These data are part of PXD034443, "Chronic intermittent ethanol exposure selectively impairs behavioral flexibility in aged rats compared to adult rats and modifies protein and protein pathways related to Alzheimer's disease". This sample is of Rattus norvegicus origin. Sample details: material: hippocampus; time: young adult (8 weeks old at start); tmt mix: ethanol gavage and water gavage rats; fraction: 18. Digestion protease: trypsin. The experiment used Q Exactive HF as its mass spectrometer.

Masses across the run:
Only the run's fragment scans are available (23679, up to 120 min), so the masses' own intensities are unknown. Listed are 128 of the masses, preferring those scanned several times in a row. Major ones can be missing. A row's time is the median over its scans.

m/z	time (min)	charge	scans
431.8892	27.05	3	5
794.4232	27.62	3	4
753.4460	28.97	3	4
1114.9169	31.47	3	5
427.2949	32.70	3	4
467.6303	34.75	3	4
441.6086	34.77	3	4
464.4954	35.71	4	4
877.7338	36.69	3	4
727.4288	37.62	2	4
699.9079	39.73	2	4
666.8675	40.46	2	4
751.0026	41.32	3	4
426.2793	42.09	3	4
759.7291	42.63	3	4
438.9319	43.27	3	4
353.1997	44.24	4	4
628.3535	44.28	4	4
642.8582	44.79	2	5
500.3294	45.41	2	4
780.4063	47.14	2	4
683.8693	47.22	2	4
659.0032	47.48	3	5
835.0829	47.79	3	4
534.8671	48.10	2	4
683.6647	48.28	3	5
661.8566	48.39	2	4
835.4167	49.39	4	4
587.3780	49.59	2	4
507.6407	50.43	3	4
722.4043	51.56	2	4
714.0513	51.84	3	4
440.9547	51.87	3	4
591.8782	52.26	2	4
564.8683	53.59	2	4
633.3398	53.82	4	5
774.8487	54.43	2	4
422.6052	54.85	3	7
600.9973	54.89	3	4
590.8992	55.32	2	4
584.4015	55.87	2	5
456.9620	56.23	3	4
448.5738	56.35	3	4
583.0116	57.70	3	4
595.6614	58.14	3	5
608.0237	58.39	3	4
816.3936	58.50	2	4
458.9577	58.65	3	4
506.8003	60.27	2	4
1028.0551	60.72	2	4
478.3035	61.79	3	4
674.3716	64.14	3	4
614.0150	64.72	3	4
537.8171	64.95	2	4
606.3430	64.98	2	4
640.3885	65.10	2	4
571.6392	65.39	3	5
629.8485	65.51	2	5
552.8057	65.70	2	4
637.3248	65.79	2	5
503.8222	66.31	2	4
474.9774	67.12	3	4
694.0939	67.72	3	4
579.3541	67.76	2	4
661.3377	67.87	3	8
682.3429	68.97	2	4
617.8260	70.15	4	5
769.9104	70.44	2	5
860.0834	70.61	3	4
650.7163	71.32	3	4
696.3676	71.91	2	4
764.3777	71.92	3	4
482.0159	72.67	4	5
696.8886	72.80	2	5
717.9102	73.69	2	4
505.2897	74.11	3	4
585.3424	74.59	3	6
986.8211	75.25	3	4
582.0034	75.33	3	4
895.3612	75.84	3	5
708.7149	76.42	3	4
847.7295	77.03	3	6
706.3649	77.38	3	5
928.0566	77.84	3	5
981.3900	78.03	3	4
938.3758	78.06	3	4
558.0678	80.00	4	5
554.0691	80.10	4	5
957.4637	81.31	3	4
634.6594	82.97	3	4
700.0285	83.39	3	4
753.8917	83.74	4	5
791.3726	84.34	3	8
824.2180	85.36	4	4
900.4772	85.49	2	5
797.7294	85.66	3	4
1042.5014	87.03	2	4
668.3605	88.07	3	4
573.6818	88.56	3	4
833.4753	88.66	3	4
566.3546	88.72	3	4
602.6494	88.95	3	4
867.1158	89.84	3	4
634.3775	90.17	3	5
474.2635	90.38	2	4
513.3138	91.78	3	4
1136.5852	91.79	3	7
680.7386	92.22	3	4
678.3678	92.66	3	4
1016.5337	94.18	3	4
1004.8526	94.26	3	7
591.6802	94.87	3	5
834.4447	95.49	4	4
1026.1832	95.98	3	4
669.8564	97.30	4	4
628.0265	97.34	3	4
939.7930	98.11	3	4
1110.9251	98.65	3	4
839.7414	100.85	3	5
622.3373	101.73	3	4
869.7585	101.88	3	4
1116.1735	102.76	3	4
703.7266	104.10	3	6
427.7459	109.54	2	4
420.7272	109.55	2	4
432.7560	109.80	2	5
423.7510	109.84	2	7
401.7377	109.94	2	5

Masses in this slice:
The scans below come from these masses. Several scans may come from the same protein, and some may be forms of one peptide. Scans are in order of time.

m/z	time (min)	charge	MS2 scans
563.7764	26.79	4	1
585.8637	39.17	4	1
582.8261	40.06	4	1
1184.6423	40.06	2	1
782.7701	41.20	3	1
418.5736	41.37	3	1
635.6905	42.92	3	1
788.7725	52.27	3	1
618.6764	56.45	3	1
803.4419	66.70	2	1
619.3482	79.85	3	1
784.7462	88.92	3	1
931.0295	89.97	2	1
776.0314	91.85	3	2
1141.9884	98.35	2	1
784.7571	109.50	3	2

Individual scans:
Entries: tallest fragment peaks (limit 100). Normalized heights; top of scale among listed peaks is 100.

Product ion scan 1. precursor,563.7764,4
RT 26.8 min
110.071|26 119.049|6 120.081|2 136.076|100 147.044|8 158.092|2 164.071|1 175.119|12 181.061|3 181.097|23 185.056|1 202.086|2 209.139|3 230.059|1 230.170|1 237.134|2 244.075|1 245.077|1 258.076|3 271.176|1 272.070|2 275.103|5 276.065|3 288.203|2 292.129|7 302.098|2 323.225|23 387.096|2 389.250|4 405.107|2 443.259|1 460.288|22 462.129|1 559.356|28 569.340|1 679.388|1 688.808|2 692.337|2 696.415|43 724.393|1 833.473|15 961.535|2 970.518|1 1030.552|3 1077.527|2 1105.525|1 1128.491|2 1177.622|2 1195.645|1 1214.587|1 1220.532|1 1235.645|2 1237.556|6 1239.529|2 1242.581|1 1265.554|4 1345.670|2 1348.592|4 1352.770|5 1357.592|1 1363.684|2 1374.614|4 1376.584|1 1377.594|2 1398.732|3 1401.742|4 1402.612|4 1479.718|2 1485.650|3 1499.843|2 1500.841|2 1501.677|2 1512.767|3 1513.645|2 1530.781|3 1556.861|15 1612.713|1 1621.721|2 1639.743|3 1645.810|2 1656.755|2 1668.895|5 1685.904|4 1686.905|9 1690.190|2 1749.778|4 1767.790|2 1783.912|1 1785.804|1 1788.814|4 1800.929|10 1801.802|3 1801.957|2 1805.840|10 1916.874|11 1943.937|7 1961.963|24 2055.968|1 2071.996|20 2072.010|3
Peak labels: 175.119: y1 +R, 288.203: y2 +I, 389.250: y3 +T, 460.288: y4 +A, 559.356: y5 +V, 696.415: y6 +H, 833.473: y7 +H, 961.535: y8 +Q, 1656.755: y14, 158.092: y1-NH3, 271.176: y2-NH3, 443.259: y4-NH3, 679.388: y6-NH3, 1030.552: y9-H2O, 1177.622: y10-H2O, 1363.684: y12-H2O, 1767.790: y15-NH3, 209.139: int. HV-CO, 237.134: int. HV, 245.077: int. DE, 276.065: int. C[+57.0215]D, 292.129: int. GFS, 302.098: int. DEG, 387.096: int. C[+57.0215]DE-H2O, 405.107: int. C[+57.0215]DE, 462.129: int. C[+57.0215]DEG, 110.071: immonium H, 120.081: immonium F, 136.076: immonium Y
Potential peptides:
* [+304.2071]-YQC[+57.0215]DEGFSQHHVATIR, confident, 99%

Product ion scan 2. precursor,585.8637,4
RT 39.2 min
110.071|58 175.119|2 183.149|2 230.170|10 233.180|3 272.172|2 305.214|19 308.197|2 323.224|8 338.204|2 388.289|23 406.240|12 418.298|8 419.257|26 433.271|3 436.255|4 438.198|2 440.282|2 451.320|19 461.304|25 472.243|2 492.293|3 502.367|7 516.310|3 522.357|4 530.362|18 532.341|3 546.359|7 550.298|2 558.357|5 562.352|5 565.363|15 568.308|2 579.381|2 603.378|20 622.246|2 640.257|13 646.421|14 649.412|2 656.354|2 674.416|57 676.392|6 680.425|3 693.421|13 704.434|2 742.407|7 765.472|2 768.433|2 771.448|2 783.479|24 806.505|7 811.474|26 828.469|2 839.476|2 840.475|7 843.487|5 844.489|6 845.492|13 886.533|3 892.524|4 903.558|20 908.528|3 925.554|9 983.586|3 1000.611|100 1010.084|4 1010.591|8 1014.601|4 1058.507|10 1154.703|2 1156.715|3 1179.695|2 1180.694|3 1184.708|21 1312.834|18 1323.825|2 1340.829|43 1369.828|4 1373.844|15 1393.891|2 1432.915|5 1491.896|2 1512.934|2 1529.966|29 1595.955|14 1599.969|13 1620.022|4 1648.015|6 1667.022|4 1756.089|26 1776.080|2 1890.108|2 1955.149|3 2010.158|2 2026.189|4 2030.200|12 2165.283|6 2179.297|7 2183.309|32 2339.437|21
Peak labels: 451.320: y1 +K[+304.2071], 565.363: y2 +N, 693.421: y3 +Q, 806.505: y4 +L, 903.558: y5 +P, 1000.611: y6 +P, 1432.915: y7 +K[+304.2071], 1529.966: y8 +P, 1667.022: y9 +H, 418.298: b1 +[+304.2071]-L, 546.359: b2 +Q, 603.378: b3 +G, 674.416: b4 +A, 811.474: b5 +H, 406.240: b5 2+, 908.528: b6 +P, 1340.829: b7 +K[+304.2071], 1648.015: b10 +PPL, 1776.080: b11 +Q, 1890.108: b12 +N, 676.392: y3-NH3, 886.533: y5-NH3, 983.586: y6-NH3, 492.293: y6-NH3 2+, 1512.934: y8-NH3, 646.421: a4, 783.479: a5, 1312.834: a7, 1620.022: a10, 308.197: int. PPL, 436.255: int. PPLQ, 502.367: int. PK[+304.2071]-CO, 530.362: int. PK[+304.2071], 550.298: int. PPLQN, 110.071: immonium H, 305.214: tag ion
Potential peptides:
* [+304.2071]-LQGAHPK[+304.2071]PPLQNK[+304.2071], confident, 99%

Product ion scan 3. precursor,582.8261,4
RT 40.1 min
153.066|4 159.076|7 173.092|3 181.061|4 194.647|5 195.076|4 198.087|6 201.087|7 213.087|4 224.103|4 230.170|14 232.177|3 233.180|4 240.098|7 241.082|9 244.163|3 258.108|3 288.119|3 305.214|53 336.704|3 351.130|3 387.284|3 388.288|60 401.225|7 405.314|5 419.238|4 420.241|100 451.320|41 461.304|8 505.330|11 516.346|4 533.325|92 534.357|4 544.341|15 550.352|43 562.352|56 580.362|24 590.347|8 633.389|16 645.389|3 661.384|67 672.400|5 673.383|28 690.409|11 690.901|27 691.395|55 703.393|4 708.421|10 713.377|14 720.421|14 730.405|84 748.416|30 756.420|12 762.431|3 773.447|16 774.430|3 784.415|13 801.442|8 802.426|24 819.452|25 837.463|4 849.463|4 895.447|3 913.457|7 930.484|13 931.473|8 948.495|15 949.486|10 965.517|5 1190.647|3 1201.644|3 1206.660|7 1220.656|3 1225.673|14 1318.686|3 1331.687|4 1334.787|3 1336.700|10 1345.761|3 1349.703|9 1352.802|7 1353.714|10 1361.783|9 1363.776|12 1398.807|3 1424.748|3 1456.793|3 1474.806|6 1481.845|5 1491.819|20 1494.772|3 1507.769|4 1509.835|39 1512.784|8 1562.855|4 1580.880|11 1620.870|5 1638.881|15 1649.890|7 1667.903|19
Peak labels: 451.320: y1 +K[+304.2071], 562.352: y2 +E[-18.0106], 690.409: y3 +Q, 1580.880: y8, 1667.903: y9 +S, 420.241: b1 +[+304.2071]-D, 533.325: b2 +L, 661.384: b3 +Q, 748.416: b4 +S, 819.452: b5 +A, 948.495: b6 +E, 690.901: b7 2+ +K[+304.2071], 1509.835: b8 +E, 1638.881: b9 +E, 544.341: y2-H2O, 672.400: y3-H2O, 673.383: y3-NH3, 336.704: y3-H2O 2+, 401.225: y4-H2O 2+, 1562.855: y8-H2O, 1649.890: y9-H2O, 730.405: b4-H2O, 801.442: b5-H2O, 802.426: b5-NH3, 930.484: b6-H2O, 931.473: b6-NH3, 1363.776: b7-NH3, 1491.819: b8-H2O, 1620.870: b9-H2O, 505.330: a2, 633.389: a3, 720.421: a4, 1481.845: a8, 159.076: int. SA, 173.092: int. AE-CO, 201.087: int. AE, 240.098: int. QE[-18.0106], 258.108: int. EQ, 288.119: int. SAE, 691.395: int. EK[+304.2071]E, 762.431: int. AEK[+304.2071]E, 305.214: tag ion
Potential peptides:
* [+304.2071]-DLQSAEK[+304.2071]EEQE[-18.0106]K[+304.2071], tentative, 45%
* [+304.2071]-DLQSAEK[+304.2071]E[-18.0106]EQEK[+304.2071], doubtful, 25%
* [+304.2071]-DLQS[-18.0106]AEK[+304.2071]EEQEK[+304.2071], doubtful, 10%
* [+304.2071]-DLQSAE[-18.0106]K[+304.2071]EEQEK[+304.2071], doubtful, 5%
* another sequence or form, doubtful, 15%

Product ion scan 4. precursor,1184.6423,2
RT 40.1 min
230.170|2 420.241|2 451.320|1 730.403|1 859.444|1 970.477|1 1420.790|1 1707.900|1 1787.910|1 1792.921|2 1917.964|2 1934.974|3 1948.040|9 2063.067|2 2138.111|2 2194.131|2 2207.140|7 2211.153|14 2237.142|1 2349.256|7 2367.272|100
Peak labels: 451.320: y1 +K[+304.2071], 730.403: y3 +QE[+21.9819], 859.444: y4 +E, 1420.790: y6 +K[+304.2071]E, 1707.900: y9 +SAE, 420.241: b1 +[+304.2071]-D, 1917.964: b11, 970.477: y5-H2O
Potential peptides:
* [+304.2071]-DLQSAEK[+304.2071]EEQEK[+304.2071] with a sodium ion in place of a proton (+21.982 Da) (unlocalised), tentative, 40%
* another sequence or form, tentative, 60%

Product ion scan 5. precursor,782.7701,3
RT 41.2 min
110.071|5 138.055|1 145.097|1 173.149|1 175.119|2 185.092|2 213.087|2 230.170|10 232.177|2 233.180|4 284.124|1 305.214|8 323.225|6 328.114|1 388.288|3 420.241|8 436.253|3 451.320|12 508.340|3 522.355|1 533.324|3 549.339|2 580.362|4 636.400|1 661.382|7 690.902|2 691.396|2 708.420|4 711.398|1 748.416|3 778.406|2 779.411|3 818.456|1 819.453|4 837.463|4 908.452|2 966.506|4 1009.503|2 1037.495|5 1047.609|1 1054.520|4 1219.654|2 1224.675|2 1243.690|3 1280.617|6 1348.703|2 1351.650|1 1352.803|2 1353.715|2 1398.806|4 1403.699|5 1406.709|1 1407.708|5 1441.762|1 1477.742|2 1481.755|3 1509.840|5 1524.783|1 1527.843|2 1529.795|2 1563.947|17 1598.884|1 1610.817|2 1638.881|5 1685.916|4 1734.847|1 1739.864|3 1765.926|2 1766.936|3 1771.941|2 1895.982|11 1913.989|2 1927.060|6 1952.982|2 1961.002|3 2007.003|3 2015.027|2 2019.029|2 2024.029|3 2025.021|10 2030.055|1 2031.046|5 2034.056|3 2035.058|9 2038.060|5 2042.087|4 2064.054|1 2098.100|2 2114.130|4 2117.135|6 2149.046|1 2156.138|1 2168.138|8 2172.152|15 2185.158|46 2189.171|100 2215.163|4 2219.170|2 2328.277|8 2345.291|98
Peak labels: 451.320: y1 +K[+304.2071], 580.362: y2 +E, 708.420: y3 +Q, 837.463: y4 +E, 966.506: y5 +E, 1398.806: y6 +K[+304.2071], 1527.843: y7 +E, 1598.884: y8 +A, 1685.916: y9 +S, 1927.060: y11 +LQ, 420.241: b1 +[+304.2071]-D, 533.324: b2 +L, 661.382: b3 +Q, 748.416: b4 +S, 819.453: b5 +A, 690.902: b7 2+ +EK[+304.2071], 1509.840: b8 +E, 1638.881: b9 +E, 1766.936: b10 +Q, 1895.982: b11 +E, 691.396: y3-NH3, 305.214: tag ion
Potential peptides:
* [+304.2071]-DLQSAEK[+304.2071]EEQEK[+304.2071], confident, 99%

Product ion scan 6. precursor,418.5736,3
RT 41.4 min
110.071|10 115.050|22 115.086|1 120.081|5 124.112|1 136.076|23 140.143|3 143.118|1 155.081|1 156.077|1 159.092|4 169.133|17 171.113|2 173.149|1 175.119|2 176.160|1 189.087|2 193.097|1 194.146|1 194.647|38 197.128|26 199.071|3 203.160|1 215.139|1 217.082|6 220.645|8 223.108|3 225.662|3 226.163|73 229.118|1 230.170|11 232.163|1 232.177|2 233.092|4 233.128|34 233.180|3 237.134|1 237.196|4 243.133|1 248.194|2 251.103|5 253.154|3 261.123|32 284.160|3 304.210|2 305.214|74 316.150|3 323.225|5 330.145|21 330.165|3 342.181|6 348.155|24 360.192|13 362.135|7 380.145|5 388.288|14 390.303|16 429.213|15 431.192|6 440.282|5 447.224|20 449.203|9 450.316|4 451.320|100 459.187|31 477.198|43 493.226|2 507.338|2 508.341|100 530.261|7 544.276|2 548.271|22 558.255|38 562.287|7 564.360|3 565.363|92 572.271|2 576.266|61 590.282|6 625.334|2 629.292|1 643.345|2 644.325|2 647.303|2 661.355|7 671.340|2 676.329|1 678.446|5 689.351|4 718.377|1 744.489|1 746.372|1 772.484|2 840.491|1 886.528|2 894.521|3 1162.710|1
Peak labels: 451.320: y1 +K[+304.2071], 226.163: y1 2+, 508.341: y2 +G, 565.363: y3 +G, 678.446: y4 +L, 894.521: y6 +SE, 197.128: b2 +VP, 360.192: b3 +Y, 447.224: b4 +S, 576.266: b5 +E, 689.351: b6 +L, 746.372: b7 +G, 342.181: b3-H2O, 429.213: b4-H2O, 558.255: b5-H2O, 671.340: b6-H2O, 169.133: a2, 548.271: a5, 661.355: a6, 718.377: a7, 115.050: int. GG, 143.118: int. LG-CO, 171.113: int. LG, 189.087: int. SE-CO, 199.071: int. SE-H2O, 215.139: int. EL-CO, 217.082: int. SE, 223.108: int. YS-CO, 233.092: int. YS-H2O, 233.128: int. PY-CO, 243.133: int. EL, 251.103: int. YS, 261.123: int. PY, 330.145: int. PYS-H2O, 330.165: int. SEL, 348.155: int. PYS, 362.135: int. YSE-H2O, 380.145: int. YSE, 477.198: int. PYSE, 493.226: int. YSEL, 590.282: int. PYSEL, 647.303: int. PYSELG, 136.076: immonium Y, 305.214: tag ion
Potential peptides:
* VPYSELGGK[+304.2071], confident, 98%

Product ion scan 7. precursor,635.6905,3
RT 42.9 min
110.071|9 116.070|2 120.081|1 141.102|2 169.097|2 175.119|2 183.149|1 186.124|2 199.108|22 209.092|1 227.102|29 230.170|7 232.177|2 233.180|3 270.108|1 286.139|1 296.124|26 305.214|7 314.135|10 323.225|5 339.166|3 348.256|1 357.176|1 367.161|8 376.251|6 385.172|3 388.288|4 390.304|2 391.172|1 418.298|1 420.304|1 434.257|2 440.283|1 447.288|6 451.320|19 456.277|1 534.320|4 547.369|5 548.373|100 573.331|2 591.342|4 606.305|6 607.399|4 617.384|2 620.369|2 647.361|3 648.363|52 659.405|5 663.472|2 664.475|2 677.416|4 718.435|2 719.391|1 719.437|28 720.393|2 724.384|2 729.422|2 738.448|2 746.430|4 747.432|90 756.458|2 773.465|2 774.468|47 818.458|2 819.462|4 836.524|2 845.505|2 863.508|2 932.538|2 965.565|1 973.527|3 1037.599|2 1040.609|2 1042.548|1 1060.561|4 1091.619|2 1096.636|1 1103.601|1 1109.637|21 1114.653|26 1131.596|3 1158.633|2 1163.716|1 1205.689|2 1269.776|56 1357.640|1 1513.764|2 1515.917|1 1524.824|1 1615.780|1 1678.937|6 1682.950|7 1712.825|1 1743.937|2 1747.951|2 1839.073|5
Peak labels: 451.320: y1 +K[+304.2071], 548.373: y2 +P, 677.416: y3 +E, 774.468: y4 +P, 845.505: y5 +A, 932.538: y6 +S, 1158.633: y8 +PE, 376.251: b1 +[+304.2071]-A, 447.288: b2 +A, 534.320: b3 +S, 591.342: b4 +G, 648.363: b5 +G, 747.432: b6 +V, 973.527: b8 +PE, 1060.561: b9 +S, 1131.596: b10 +A, 659.405: y3-H2O, 756.458: y4-H2O, 573.331: b4-H2O, 729.422: b6-H2O, 1042.548: b9-H2O, 348.256: a1, 620.369: a5, 719.437: a6, 1103.601: a10, 141.102: int. AP-CO, 169.097: int. AP, 199.108: int. PE-CO, 209.092: int. PE-H2O, 227.102: int. PE, 296.124: int. PES-H2O, 314.135: int. PES, 385.172: int. PESA, 305.214: tag ion
Potential peptides:
* [+304.2071]-AASGGVPESAPEPK[+304.2071], confident, 99%

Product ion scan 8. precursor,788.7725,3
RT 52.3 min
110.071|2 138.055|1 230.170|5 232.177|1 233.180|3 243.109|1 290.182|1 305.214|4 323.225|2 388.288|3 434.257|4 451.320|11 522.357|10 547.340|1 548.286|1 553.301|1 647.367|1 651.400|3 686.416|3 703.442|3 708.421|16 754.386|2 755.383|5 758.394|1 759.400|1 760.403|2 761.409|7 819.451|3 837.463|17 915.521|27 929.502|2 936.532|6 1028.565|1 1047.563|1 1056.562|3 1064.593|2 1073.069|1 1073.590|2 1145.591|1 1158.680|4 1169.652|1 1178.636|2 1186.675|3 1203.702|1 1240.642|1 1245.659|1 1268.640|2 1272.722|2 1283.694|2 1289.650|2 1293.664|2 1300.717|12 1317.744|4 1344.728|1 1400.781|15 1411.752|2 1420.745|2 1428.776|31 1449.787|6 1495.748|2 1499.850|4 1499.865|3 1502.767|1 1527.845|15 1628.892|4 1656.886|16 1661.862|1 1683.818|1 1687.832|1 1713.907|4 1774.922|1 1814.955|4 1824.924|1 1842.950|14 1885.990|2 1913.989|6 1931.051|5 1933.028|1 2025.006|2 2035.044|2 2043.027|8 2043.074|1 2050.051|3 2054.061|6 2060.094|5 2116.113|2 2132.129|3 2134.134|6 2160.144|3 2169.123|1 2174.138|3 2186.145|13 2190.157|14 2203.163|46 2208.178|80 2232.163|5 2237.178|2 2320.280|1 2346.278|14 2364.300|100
Peak labels: 451.320: y1 +K[+304.2071], 522.357: y2 +A, 651.400: y3 +E, 708.421: y4 +G, 837.463: y5 +E, 936.532: y6 +V, 1064.593: y7 +Q, 1178.636: y8 +N, 1449.787: y11 +GTL, 1661.862: y13 +PD, 1931.051: y15 +LR, 434.257: b1 +[+304.2071]-E, 547.340: b2 +L, 703.442: b3 +R, 915.521: b5 +PD, 1073.590: b7 +GT, 1186.675: b8 +L, 1300.717: b9 +N, 1428.776: b10 +Q, 1527.845: b11 +V, 1656.886: b12 +E, 1713.907: b13 +G, 1842.950: b14 +E, 1913.989: b15 +A, 819.451: y5-H2O, 1047.563: y7-NH3, 686.416: b3-NH3, 1056.562: b7-NH3, 1169.652: b8-NH3, 1283.694: b9-NH3, 1411.752: b10-NH3, 1158.680: a8, 1272.722: a9, 1400.781: a10, 1499.850: a11, 1628.892: a12, 1814.955: a14, 1885.990: a15, 2364.300: precursor, 305.214: tag ion
Potential peptides:
* [+304.2071]-ELRPDGTLNQVEGEAK[+304.2071], confident, 99%

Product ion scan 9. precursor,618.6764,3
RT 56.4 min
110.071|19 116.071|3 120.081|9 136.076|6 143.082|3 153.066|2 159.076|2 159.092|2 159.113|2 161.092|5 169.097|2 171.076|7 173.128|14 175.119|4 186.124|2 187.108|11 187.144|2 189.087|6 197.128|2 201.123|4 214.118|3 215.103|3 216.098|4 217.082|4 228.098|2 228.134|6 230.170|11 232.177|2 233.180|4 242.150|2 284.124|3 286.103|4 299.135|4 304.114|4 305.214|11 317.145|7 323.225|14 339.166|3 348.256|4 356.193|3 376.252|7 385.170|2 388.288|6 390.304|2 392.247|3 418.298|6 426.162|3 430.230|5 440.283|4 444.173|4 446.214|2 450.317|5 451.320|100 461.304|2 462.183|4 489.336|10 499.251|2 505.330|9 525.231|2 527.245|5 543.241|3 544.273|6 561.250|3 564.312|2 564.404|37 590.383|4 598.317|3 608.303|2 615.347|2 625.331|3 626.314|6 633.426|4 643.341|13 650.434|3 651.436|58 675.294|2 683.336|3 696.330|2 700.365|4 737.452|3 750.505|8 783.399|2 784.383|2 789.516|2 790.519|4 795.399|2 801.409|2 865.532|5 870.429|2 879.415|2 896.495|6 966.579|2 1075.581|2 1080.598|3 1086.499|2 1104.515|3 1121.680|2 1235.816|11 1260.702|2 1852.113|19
Peak labels: 451.320: y1 +K[+304.2071], 564.404: y2 +L, 651.436: y3 +S, 750.505: y4 +V, 865.532: y5 +D, 966.579: y6 +T, 189.087: b2 +TS, 317.145: b3 +Q, 430.230: b4 +L, 544.273: b5 +N, 643.341: b6 +V, 700.365: b7 +G, 801.409: b8 +T, 1104.515: b11 +STD, 633.426: y3-H2O, 171.076: b2-H2O, 299.135: b3-H2O, 527.245: b5-NH3, 625.331: b6-H2O, 626.314: b6-NH3, 683.336: b7-NH3, 783.399: b8-H2O, 784.383: b8-NH3, 870.429: b9-H2O, 1086.499: b11-H2O, 161.092: a2, 615.347: a6, 159.076: int. GT, 159.113: int. VS-CO, 169.097: int. VS-H2O, 173.128: int. SL-CO, 186.124: int. NV-CO, 187.108: int. VS, 201.123: int. SL, 214.118: int. NV, 215.103: int. DV, 216.098: int. SQ, 217.082: int. TD, 228.134: int. LN, 242.150: int. QL, 286.103: int. STD-H2O, 304.114: int. STD, 356.193: int. QLN, 305.214: tag ion
Potential peptides:
* TSQLNVGTSTDVSLK[+304.2071], confident, 99%

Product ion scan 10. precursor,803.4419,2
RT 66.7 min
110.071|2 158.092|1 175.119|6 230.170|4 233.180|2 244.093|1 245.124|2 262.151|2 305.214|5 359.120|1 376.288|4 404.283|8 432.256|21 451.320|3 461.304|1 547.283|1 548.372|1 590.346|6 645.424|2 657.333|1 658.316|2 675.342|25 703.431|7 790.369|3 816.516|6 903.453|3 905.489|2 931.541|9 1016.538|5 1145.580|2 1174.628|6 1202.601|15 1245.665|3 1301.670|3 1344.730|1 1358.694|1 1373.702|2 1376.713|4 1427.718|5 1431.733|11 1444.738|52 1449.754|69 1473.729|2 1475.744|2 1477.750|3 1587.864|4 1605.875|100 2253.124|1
Peak labels: 175.119: y1 +R, 262.151: y2 +S, 432.256: y4 +AV, 547.283: y5 +D, 675.342: y6 +Q, 790.369: y7 +D, 903.453: y8 +L, 1016.538: y9 +L, 1145.580: y10 +E, 1202.601: y11 +G, 404.283: b1 +[+304.2071]-V, 461.304: b2 +G, 590.346: b3 +E, 703.431: b4 +L, 816.516: b5 +L, 931.541: b6 +D, 1174.628: b8 +QD, 1245.665: b9 +A, 1344.730: b10 +V, 158.092: y1-NH3, 245.124: y2-NH3, 657.333: y6-H2O, 658.316: y6-NH3, 376.288: a1, 1605.875: precursor, 359.120: int. DQD, 305.214: tag ion
Potential peptides:
* [+304.2071]-VGELLDQDAVSR, confident, 99%

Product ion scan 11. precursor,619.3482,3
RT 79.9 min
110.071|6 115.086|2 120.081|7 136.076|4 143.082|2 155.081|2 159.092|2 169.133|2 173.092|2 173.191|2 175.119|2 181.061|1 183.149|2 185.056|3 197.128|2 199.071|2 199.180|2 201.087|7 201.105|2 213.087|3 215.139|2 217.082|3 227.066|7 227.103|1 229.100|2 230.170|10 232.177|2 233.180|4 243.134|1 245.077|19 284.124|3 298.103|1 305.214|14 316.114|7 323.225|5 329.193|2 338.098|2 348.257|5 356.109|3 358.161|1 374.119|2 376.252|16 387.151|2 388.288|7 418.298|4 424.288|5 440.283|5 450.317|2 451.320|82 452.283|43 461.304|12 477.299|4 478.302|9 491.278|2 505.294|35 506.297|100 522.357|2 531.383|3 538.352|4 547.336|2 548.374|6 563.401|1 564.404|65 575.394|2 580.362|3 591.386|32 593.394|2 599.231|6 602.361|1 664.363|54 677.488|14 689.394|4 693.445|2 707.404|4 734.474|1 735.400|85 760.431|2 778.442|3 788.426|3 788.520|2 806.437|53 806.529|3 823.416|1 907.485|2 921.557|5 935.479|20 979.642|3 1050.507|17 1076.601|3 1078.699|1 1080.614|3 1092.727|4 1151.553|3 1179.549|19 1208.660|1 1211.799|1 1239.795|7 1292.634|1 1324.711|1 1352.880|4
Peak labels: 451.320: y1 +K[+304.2071], 564.404: y2 +L, 677.488: y3 +L, 806.529: y4 +E, 921.557: y5 +D, 452.283: b1 +[+304.2071]-F, 664.363: b3 +PD, 735.400: b4 +A, 806.437: b5 +A, 935.479: b6 +E, 1050.507: b7 +D, 1179.549: b8 +E, 1292.634: b9 +L, 788.520: y4-H2O, 788.426: b5-H2O, 424.288: a1, 707.404: a4, 778.442: a5, 907.485: a6, 1151.553: a8, 115.086: int. AA-CO, 143.082: int. AA, 173.092: int. AE-CO, 201.087: int. AE, 213.087: int. PD, 215.139: int. EL-CO, 217.082: int. ED-CO, 227.066: int. ED-H2O, 243.134: int. EL, 245.077: int. ED, 284.124: int. PDA, 298.103: int. AED-H2O, 316.114: int. AED, 356.109: int. EDE-H2O, 358.161: int. DEL, 374.119: int. EDE, 387.151: int. DAAE, 599.231: int. PDAAED, 120.081: immonium F, 305.214: tag ion
Potential peptides:
* [+304.2071]-FPDAAEDELLK[+304.2071], confident, 99%

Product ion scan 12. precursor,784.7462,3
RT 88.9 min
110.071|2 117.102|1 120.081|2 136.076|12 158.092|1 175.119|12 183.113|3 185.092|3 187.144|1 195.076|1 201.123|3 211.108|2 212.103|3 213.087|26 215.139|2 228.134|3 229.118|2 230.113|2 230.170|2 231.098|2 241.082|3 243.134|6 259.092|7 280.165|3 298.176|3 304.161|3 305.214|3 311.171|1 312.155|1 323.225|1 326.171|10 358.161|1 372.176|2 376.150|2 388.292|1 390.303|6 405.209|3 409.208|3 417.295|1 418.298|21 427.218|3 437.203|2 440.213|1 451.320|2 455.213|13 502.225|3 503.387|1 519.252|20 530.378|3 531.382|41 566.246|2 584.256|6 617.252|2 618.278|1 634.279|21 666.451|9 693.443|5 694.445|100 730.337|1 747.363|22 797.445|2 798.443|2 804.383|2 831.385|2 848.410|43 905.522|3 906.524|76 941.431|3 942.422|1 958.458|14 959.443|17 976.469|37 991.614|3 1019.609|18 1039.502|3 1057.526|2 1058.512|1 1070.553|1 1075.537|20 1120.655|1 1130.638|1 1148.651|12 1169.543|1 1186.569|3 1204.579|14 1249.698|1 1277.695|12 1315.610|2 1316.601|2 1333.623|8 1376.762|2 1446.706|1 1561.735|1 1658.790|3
Peak labels: 175.119: y1 +R, 304.161: y2 +E, 405.209: y3 +T, 519.252: y4 +N, 634.279: y5 +D, 747.363: y6 +L, 848.410: y7 +T, 976.469: y8 +Q, 1075.537: y9 +V, 1204.579: y10 +E, 1333.623: y11 +E, 1446.706: y12 +L, 1561.735: y13 +D, 1658.790: y14 +P, 418.298: b1 +[+304.2071]-I, 531.382: b2 +L, 694.445: b3 +Y, 906.524: b5 +PD, 1019.609: b6 +L, 1148.651: b7 +E, 1277.695: b8 +E, 1376.762: b9 +V, 158.092: y1-NH3, 502.225: y4-NH3, 617.252: y5-NH3, 730.337: y6-NH3, 831.385: y7-NH3, 958.458: y8-H2O, 959.443: y8-NH3, 1057.526: y9-H2O, 1058.512: y9-NH3, 1186.569: y10-H2O, 1315.610: y11-H2O, 1316.601: y11-NH3, 1130.638: b7-H2O, 390.303: a1, 503.387: a2, 666.451: a3, 991.614: a6, 1120.655: a7, 1249.698: a8, 185.092: int. PD-CO, 187.144: int. TL-CO, 201.123: int. DL-CO, 212.103: int. QT-H2O, 213.087: int. PD, 215.139: int. TL, 228.134: int. VQ, 229.118: int. DL, 230.113: int. QT, 231.098: int. TE, 241.082: int. EE-H2O, 243.134: int. LE, 259.092: int. EE, 326.171: int. PDL, 358.161: int. DLE, 372.176: int. LEE, 376.150: int. YPD, 455.213: int. PDLE, 584.256: int. PDLEE, 136.076: immonium Y, 305.214: tag ion
Potential peptides:
* [+304.2071]-ILYPDLEEVQTLDNTER, confident, 99%

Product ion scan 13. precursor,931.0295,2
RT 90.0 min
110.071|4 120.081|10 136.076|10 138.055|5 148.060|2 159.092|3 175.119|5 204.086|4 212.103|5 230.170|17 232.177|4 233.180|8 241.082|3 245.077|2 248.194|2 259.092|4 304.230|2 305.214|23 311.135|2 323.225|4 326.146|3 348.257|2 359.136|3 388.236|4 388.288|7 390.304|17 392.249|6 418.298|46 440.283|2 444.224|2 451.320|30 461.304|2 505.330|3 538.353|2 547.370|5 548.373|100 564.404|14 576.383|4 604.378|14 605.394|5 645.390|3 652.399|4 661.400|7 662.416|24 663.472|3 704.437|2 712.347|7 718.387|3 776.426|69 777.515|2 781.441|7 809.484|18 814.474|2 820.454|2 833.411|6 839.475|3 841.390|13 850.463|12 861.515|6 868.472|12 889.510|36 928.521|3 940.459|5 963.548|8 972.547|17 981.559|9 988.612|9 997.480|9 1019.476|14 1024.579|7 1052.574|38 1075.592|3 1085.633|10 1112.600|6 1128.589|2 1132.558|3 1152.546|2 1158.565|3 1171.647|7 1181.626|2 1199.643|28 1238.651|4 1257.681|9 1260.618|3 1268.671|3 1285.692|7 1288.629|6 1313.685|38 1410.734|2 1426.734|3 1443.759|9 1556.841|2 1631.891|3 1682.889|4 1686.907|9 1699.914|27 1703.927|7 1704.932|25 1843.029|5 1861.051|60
Peak labels: 451.320: y1 +K[+304.2071], 548.373: y2 +P, 662.416: y3 +N, 809.484: y4 +F, 972.547: y5 +Y, 1085.633: y6 +I, 1257.681: y8 +GD, 1443.759: y9 +W, 418.298: b1 +[+304.2071]-L, 604.378: b2 +W, 661.400: b3 +G, 776.426: b4 +D, 889.510: b5 +I, 1052.574: b6 +Y, 1199.643: b7 +F, 1313.685: b8 +N, 1410.734: b9 +P, 645.390: y3-NH3, 1426.734: y9-NH3, 1181.626: b7-H2O, 390.304: a1, 576.383: a2, 861.515: a5, 1024.579: a6, 1171.647: a7, 1285.692: a8, 1861.051: precursor, 212.103: int. NP, 359.136: int. WGD, 120.081: immonium F, 136.076: immonium Y, 159.092: immonium W, 305.214: tag ion
Potential peptides:
* [+304.2071]-LWGDIYFNPK[+304.2071], confident, 99%

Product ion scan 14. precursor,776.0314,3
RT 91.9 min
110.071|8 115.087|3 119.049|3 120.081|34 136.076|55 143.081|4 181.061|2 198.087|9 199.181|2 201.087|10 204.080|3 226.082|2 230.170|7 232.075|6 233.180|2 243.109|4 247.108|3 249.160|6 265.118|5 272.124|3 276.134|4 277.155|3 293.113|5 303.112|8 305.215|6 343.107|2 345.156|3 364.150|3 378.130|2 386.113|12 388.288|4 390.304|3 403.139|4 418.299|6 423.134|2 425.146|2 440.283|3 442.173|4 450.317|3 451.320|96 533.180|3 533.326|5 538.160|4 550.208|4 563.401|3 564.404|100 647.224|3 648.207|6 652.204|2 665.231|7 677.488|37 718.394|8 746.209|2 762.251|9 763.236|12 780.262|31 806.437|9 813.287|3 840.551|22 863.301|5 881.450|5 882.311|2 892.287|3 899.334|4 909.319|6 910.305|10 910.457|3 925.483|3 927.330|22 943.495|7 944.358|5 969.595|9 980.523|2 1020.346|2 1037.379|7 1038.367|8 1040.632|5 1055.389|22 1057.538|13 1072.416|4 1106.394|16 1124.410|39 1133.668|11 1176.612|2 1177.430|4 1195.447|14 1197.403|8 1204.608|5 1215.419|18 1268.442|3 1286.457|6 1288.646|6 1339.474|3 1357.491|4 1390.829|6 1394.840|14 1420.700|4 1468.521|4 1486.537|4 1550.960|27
Peak labels: 451.320: y1 +K[+304.2071], 564.404: y2 +I, 677.488: y3 +L, 840.551: y4 +Y, 969.595: y5 +E, 1040.632: y6 +A, 243.109: b2 +QN, 403.139: b3 +C[+57.0215], 550.208: b4 +F, 665.231: b5 +D, 780.262: b6 +D, 927.330: b7 +F, 1055.389: b8 +Q, 1215.419: b9 +C[+57.0215], 1286.457: b10 +A, 1357.491: b11 +A, 1486.537: b12 +E, 226.082: b2-NH3, 386.113: b3-NH3, 533.180: b4-NH3, 647.224: b5-H2O, 648.207: b5-NH3, 762.251: b6-H2O, 763.236: b6-NH3, 909.319: b7-H2O, 910.305: b7-NH3, 1037.379: b8-H2O, 1038.367: b8-NH3, 1197.403: b9-H2O, 1268.442: b10-H2O, 1339.474: b11-H2O, 1468.521: b12-H2O, 899.334: a7, 115.087: int. AA-CO, 143.081: int. AA, 201.087: int. AE, 204.080: int. C[+57.0215]A-CO, 232.075: int. C[+57.0215]A, 249.160: int. YL-CO, 265.118: int. EY-CO, 272.124: int. AAE, 276.134: int. FQ, 277.155: int. YL, 293.113: int. EY, 303.112: int. C[+57.0215]AA, 364.150: int. AEY, 378.130: int. FDD, 423.134: int. C[+57.0215]FD, 538.160: int. C[+57.0215]FDD, 120.081: immonium F, 136.076: immonium Y, 305.215: tag ion
Potential peptides:
* QNC[+57.0215]FDDFQC[+57.0215]AAEYLIK[+304.2071], confident, 99%

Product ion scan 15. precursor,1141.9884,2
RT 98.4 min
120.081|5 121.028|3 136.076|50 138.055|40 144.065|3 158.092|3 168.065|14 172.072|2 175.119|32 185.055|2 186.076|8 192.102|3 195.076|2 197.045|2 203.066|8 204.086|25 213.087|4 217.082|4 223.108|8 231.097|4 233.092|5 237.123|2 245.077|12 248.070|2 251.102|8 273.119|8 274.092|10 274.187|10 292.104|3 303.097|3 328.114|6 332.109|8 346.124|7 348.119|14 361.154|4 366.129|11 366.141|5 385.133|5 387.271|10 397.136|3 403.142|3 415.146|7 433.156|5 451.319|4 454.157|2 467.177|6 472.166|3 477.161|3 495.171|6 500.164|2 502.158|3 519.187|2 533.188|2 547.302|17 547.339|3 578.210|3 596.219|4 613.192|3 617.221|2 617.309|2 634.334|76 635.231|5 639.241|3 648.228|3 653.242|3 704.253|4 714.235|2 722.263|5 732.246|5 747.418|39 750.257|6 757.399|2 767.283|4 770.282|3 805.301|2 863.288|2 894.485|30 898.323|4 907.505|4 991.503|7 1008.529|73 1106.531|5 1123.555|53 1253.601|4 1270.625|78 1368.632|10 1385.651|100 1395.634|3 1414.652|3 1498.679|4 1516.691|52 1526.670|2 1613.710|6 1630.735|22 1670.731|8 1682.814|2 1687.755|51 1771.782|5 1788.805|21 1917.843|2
Peak labels: 175.119: y1 +R, 274.187: y2 +V, 387.271: y3 +L, 547.302: y4 +C[+57.0215], 634.334: y5 +S, 747.418: y6 +I, 894.485: y7 +F, 1008.529: y8 +N, 1123.555: y9 +D, 1270.625: y10 +F, 1385.651: y11 +D, 1516.691: y12 +M, 1630.735: y13 +N, 1687.755: y14 +G, 1788.805: y15 +T, 1917.843: y16 +E, 251.102: b2 +YS, 366.129: b3 +D, 495.171: b4 +E, 596.219: b5 +T, 653.242: b6 +G, 767.283: b7 +N, 898.323: b8 +M, 158.092: y1-NH3, 617.309: y5-NH3, 991.503: y8-NH3, 1106.531: y9-NH3, 1253.601: y10-NH3, 1368.632: y11-NH3, 1498.679: y12-H2O, 1613.710: y13-NH3, 1670.731: y14-NH3, 1771.782: y15-NH3, 233.092: b2-H2O, 348.119: b3-H2O, 477.161: b4-H2O, 578.210: b5-H2O, 635.231: b6-H2O, 750.257: b7-NH3, 223.108: a2, 467.177: a4, 172.072: int. GN, 185.055: int. SD-H2O, 203.066: int. SD, 213.087: int. ET-H2O, 217.082: int. DE-CO, 231.097: int. ET, 245.077: int. DE, 248.070: int. SC[+57.0215], 273.119: int. TGN, 328.114: int. DET-H2O, 332.109: int. SDE, 346.124: int. DET, 361.154: int. ISC[+57.0215], 433.156: int. SDET, 120.081: immonium F, 136.076: immonium Y
Potential peptides:
* YSDETGNMDFDNFISC[+57.0215]LVR, confident, 99%

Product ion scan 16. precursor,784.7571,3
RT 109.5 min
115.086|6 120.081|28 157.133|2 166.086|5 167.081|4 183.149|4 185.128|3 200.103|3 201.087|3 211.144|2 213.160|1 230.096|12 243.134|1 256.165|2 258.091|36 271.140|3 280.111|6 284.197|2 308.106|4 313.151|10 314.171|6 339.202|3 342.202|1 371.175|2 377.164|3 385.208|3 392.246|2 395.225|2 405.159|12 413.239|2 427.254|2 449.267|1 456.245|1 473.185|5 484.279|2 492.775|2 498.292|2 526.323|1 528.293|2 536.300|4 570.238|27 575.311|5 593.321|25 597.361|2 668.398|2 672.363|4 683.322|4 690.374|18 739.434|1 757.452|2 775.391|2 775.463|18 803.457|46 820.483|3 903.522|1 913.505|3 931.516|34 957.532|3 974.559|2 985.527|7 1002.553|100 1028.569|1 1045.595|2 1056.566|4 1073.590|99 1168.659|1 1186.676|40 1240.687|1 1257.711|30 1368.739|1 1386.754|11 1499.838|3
Peak labels: 166.086: y1 +F, 313.151: y2 +F, 473.185: y3 +C[+57.0215], 570.238: y4 +P, 683.322: y5 +L, 392.246: b1 +[+304.2071]-S, 449.267: b2 +G, 536.300: b3 +S, 593.321: b4 +G, 690.374: b5 +P, 803.457: b6 +I, 931.516: b7 +Q, 1002.553: b8 +A, 1073.590: b9 +A, 1186.676: b10 +L, 1257.711: b11 +A, 1386.754: b12 +E, 1499.838: b13 +L, 575.311: b4-H2O, 672.363: b5-H2O, 913.505: b7-H2O, 985.527: b8-NH3, 1056.566: b9-NH3, 1168.659: b10-H2O, 1240.687: b11-NH3, 1368.739: b12-H2O, 775.463: a6, 903.522: a7, 974.559: a8, 1045.595: a9, 157.133: int. AL-CO, 183.149: int. PI-CO, 185.128: int. AL, 200.103: int. QA, 201.087: int. AE, 211.144: int. PI, 213.160: int. LV, 230.096: int. PC[+57.0215]-CO, 243.134: int. EL, 256.165: int. AAL, 258.091: int. PC[+57.0215], 271.140: int. QAA, 280.111: int. C[+57.0215]F-CO, 284.197: int. LVA, 308.106: int. C[+57.0215]F, 314.171: int. LAE, 339.202: int. PIQ, 342.202: int. ELV, 371.175: int. LPC[+57.0215], 385.208: int. ALAE, 405.159: int. PC[+57.0215]F, 413.239: int. AELV, 427.254: int. LAEL, 120.081: immonium F
Potential peptides:
* [+304.2071]-SGSGPIQAALAELVALPC[+57.0215]FF, confident, 99%

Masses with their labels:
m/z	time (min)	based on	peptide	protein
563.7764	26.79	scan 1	[+304.2071]-YQC[+57.0215]DEGFSQHHVATIR	Ncan
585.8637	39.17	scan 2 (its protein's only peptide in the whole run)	[+304.2071]-LQGAHPK[+304.2071]PPLQNK[+304.2071]	Cgnl1 (rests on one peptide)
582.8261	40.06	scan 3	[+304.2071]-DLQSAEK[+304.2071]EEQE[-18.0106]K[+304.2071] (site uncertain)	Syt1
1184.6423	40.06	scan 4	[+304.2071]-DLQSAEK[+304.2071]EEQEK[+304.2071] with a sodium ion in place of a proton (+21.982 Da); the site is not settled (only a guess)	Syt1, if the peptide is right
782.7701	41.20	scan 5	[+304.2071]-DLQSAEK[+304.2071]EEQEK[+304.2071]	Syt1
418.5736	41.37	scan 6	VPYSELGGK[+304.2071]	Syt1
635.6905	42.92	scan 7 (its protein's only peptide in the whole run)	[+304.2071]-AASGGVPESAPEPK[+304.2071]	Hcn3 (rests on one peptide)
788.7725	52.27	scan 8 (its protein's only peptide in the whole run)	[+304.2071]-ELRPDGTLNQVEGEAK[+304.2071]	Apod (rests on one peptide)
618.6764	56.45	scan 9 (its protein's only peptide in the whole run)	TSQLNVGTSTDVSLK[+304.2071]	Flnc (rests on one peptide)
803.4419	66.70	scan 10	[+304.2071]-VGELLDQDAVSR	Adprs
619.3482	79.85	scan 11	[+304.2071]-FPDAAEDELLK[+304.2071]	Iqgap1
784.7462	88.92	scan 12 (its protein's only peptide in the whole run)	[+304.2071]-ILYPDLEEVQTLDNTER	Dut (rests on one peptide)
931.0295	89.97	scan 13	[+304.2071]-LWGDIYFNPK[+304.2071]	Eftud2
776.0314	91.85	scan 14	QNC[+57.0215]FDDFQC[+57.0215]AAEYLIK[+304.2071]	Prep
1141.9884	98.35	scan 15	YSDETGNMDFDNFISC[+57.0215]LVR	Capns1
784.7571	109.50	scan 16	[+304.2071]-SGSGPIQAALAELVALPC[+57.0215]FF	Ncan

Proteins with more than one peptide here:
- Scans 1 and 16: 2 peptides of Neurocan core protein (Ncan, P55067). These scans cover residues 41-60 and 1183-1198 of its 1257 residues.
- Scans 3, 5 and 6: 2 peptides of Synaptotagmin-1 (Syt1, P21707). These scans cover residues 214-222 and 261-272 of its 421 residues. Scan 4 may belong here too.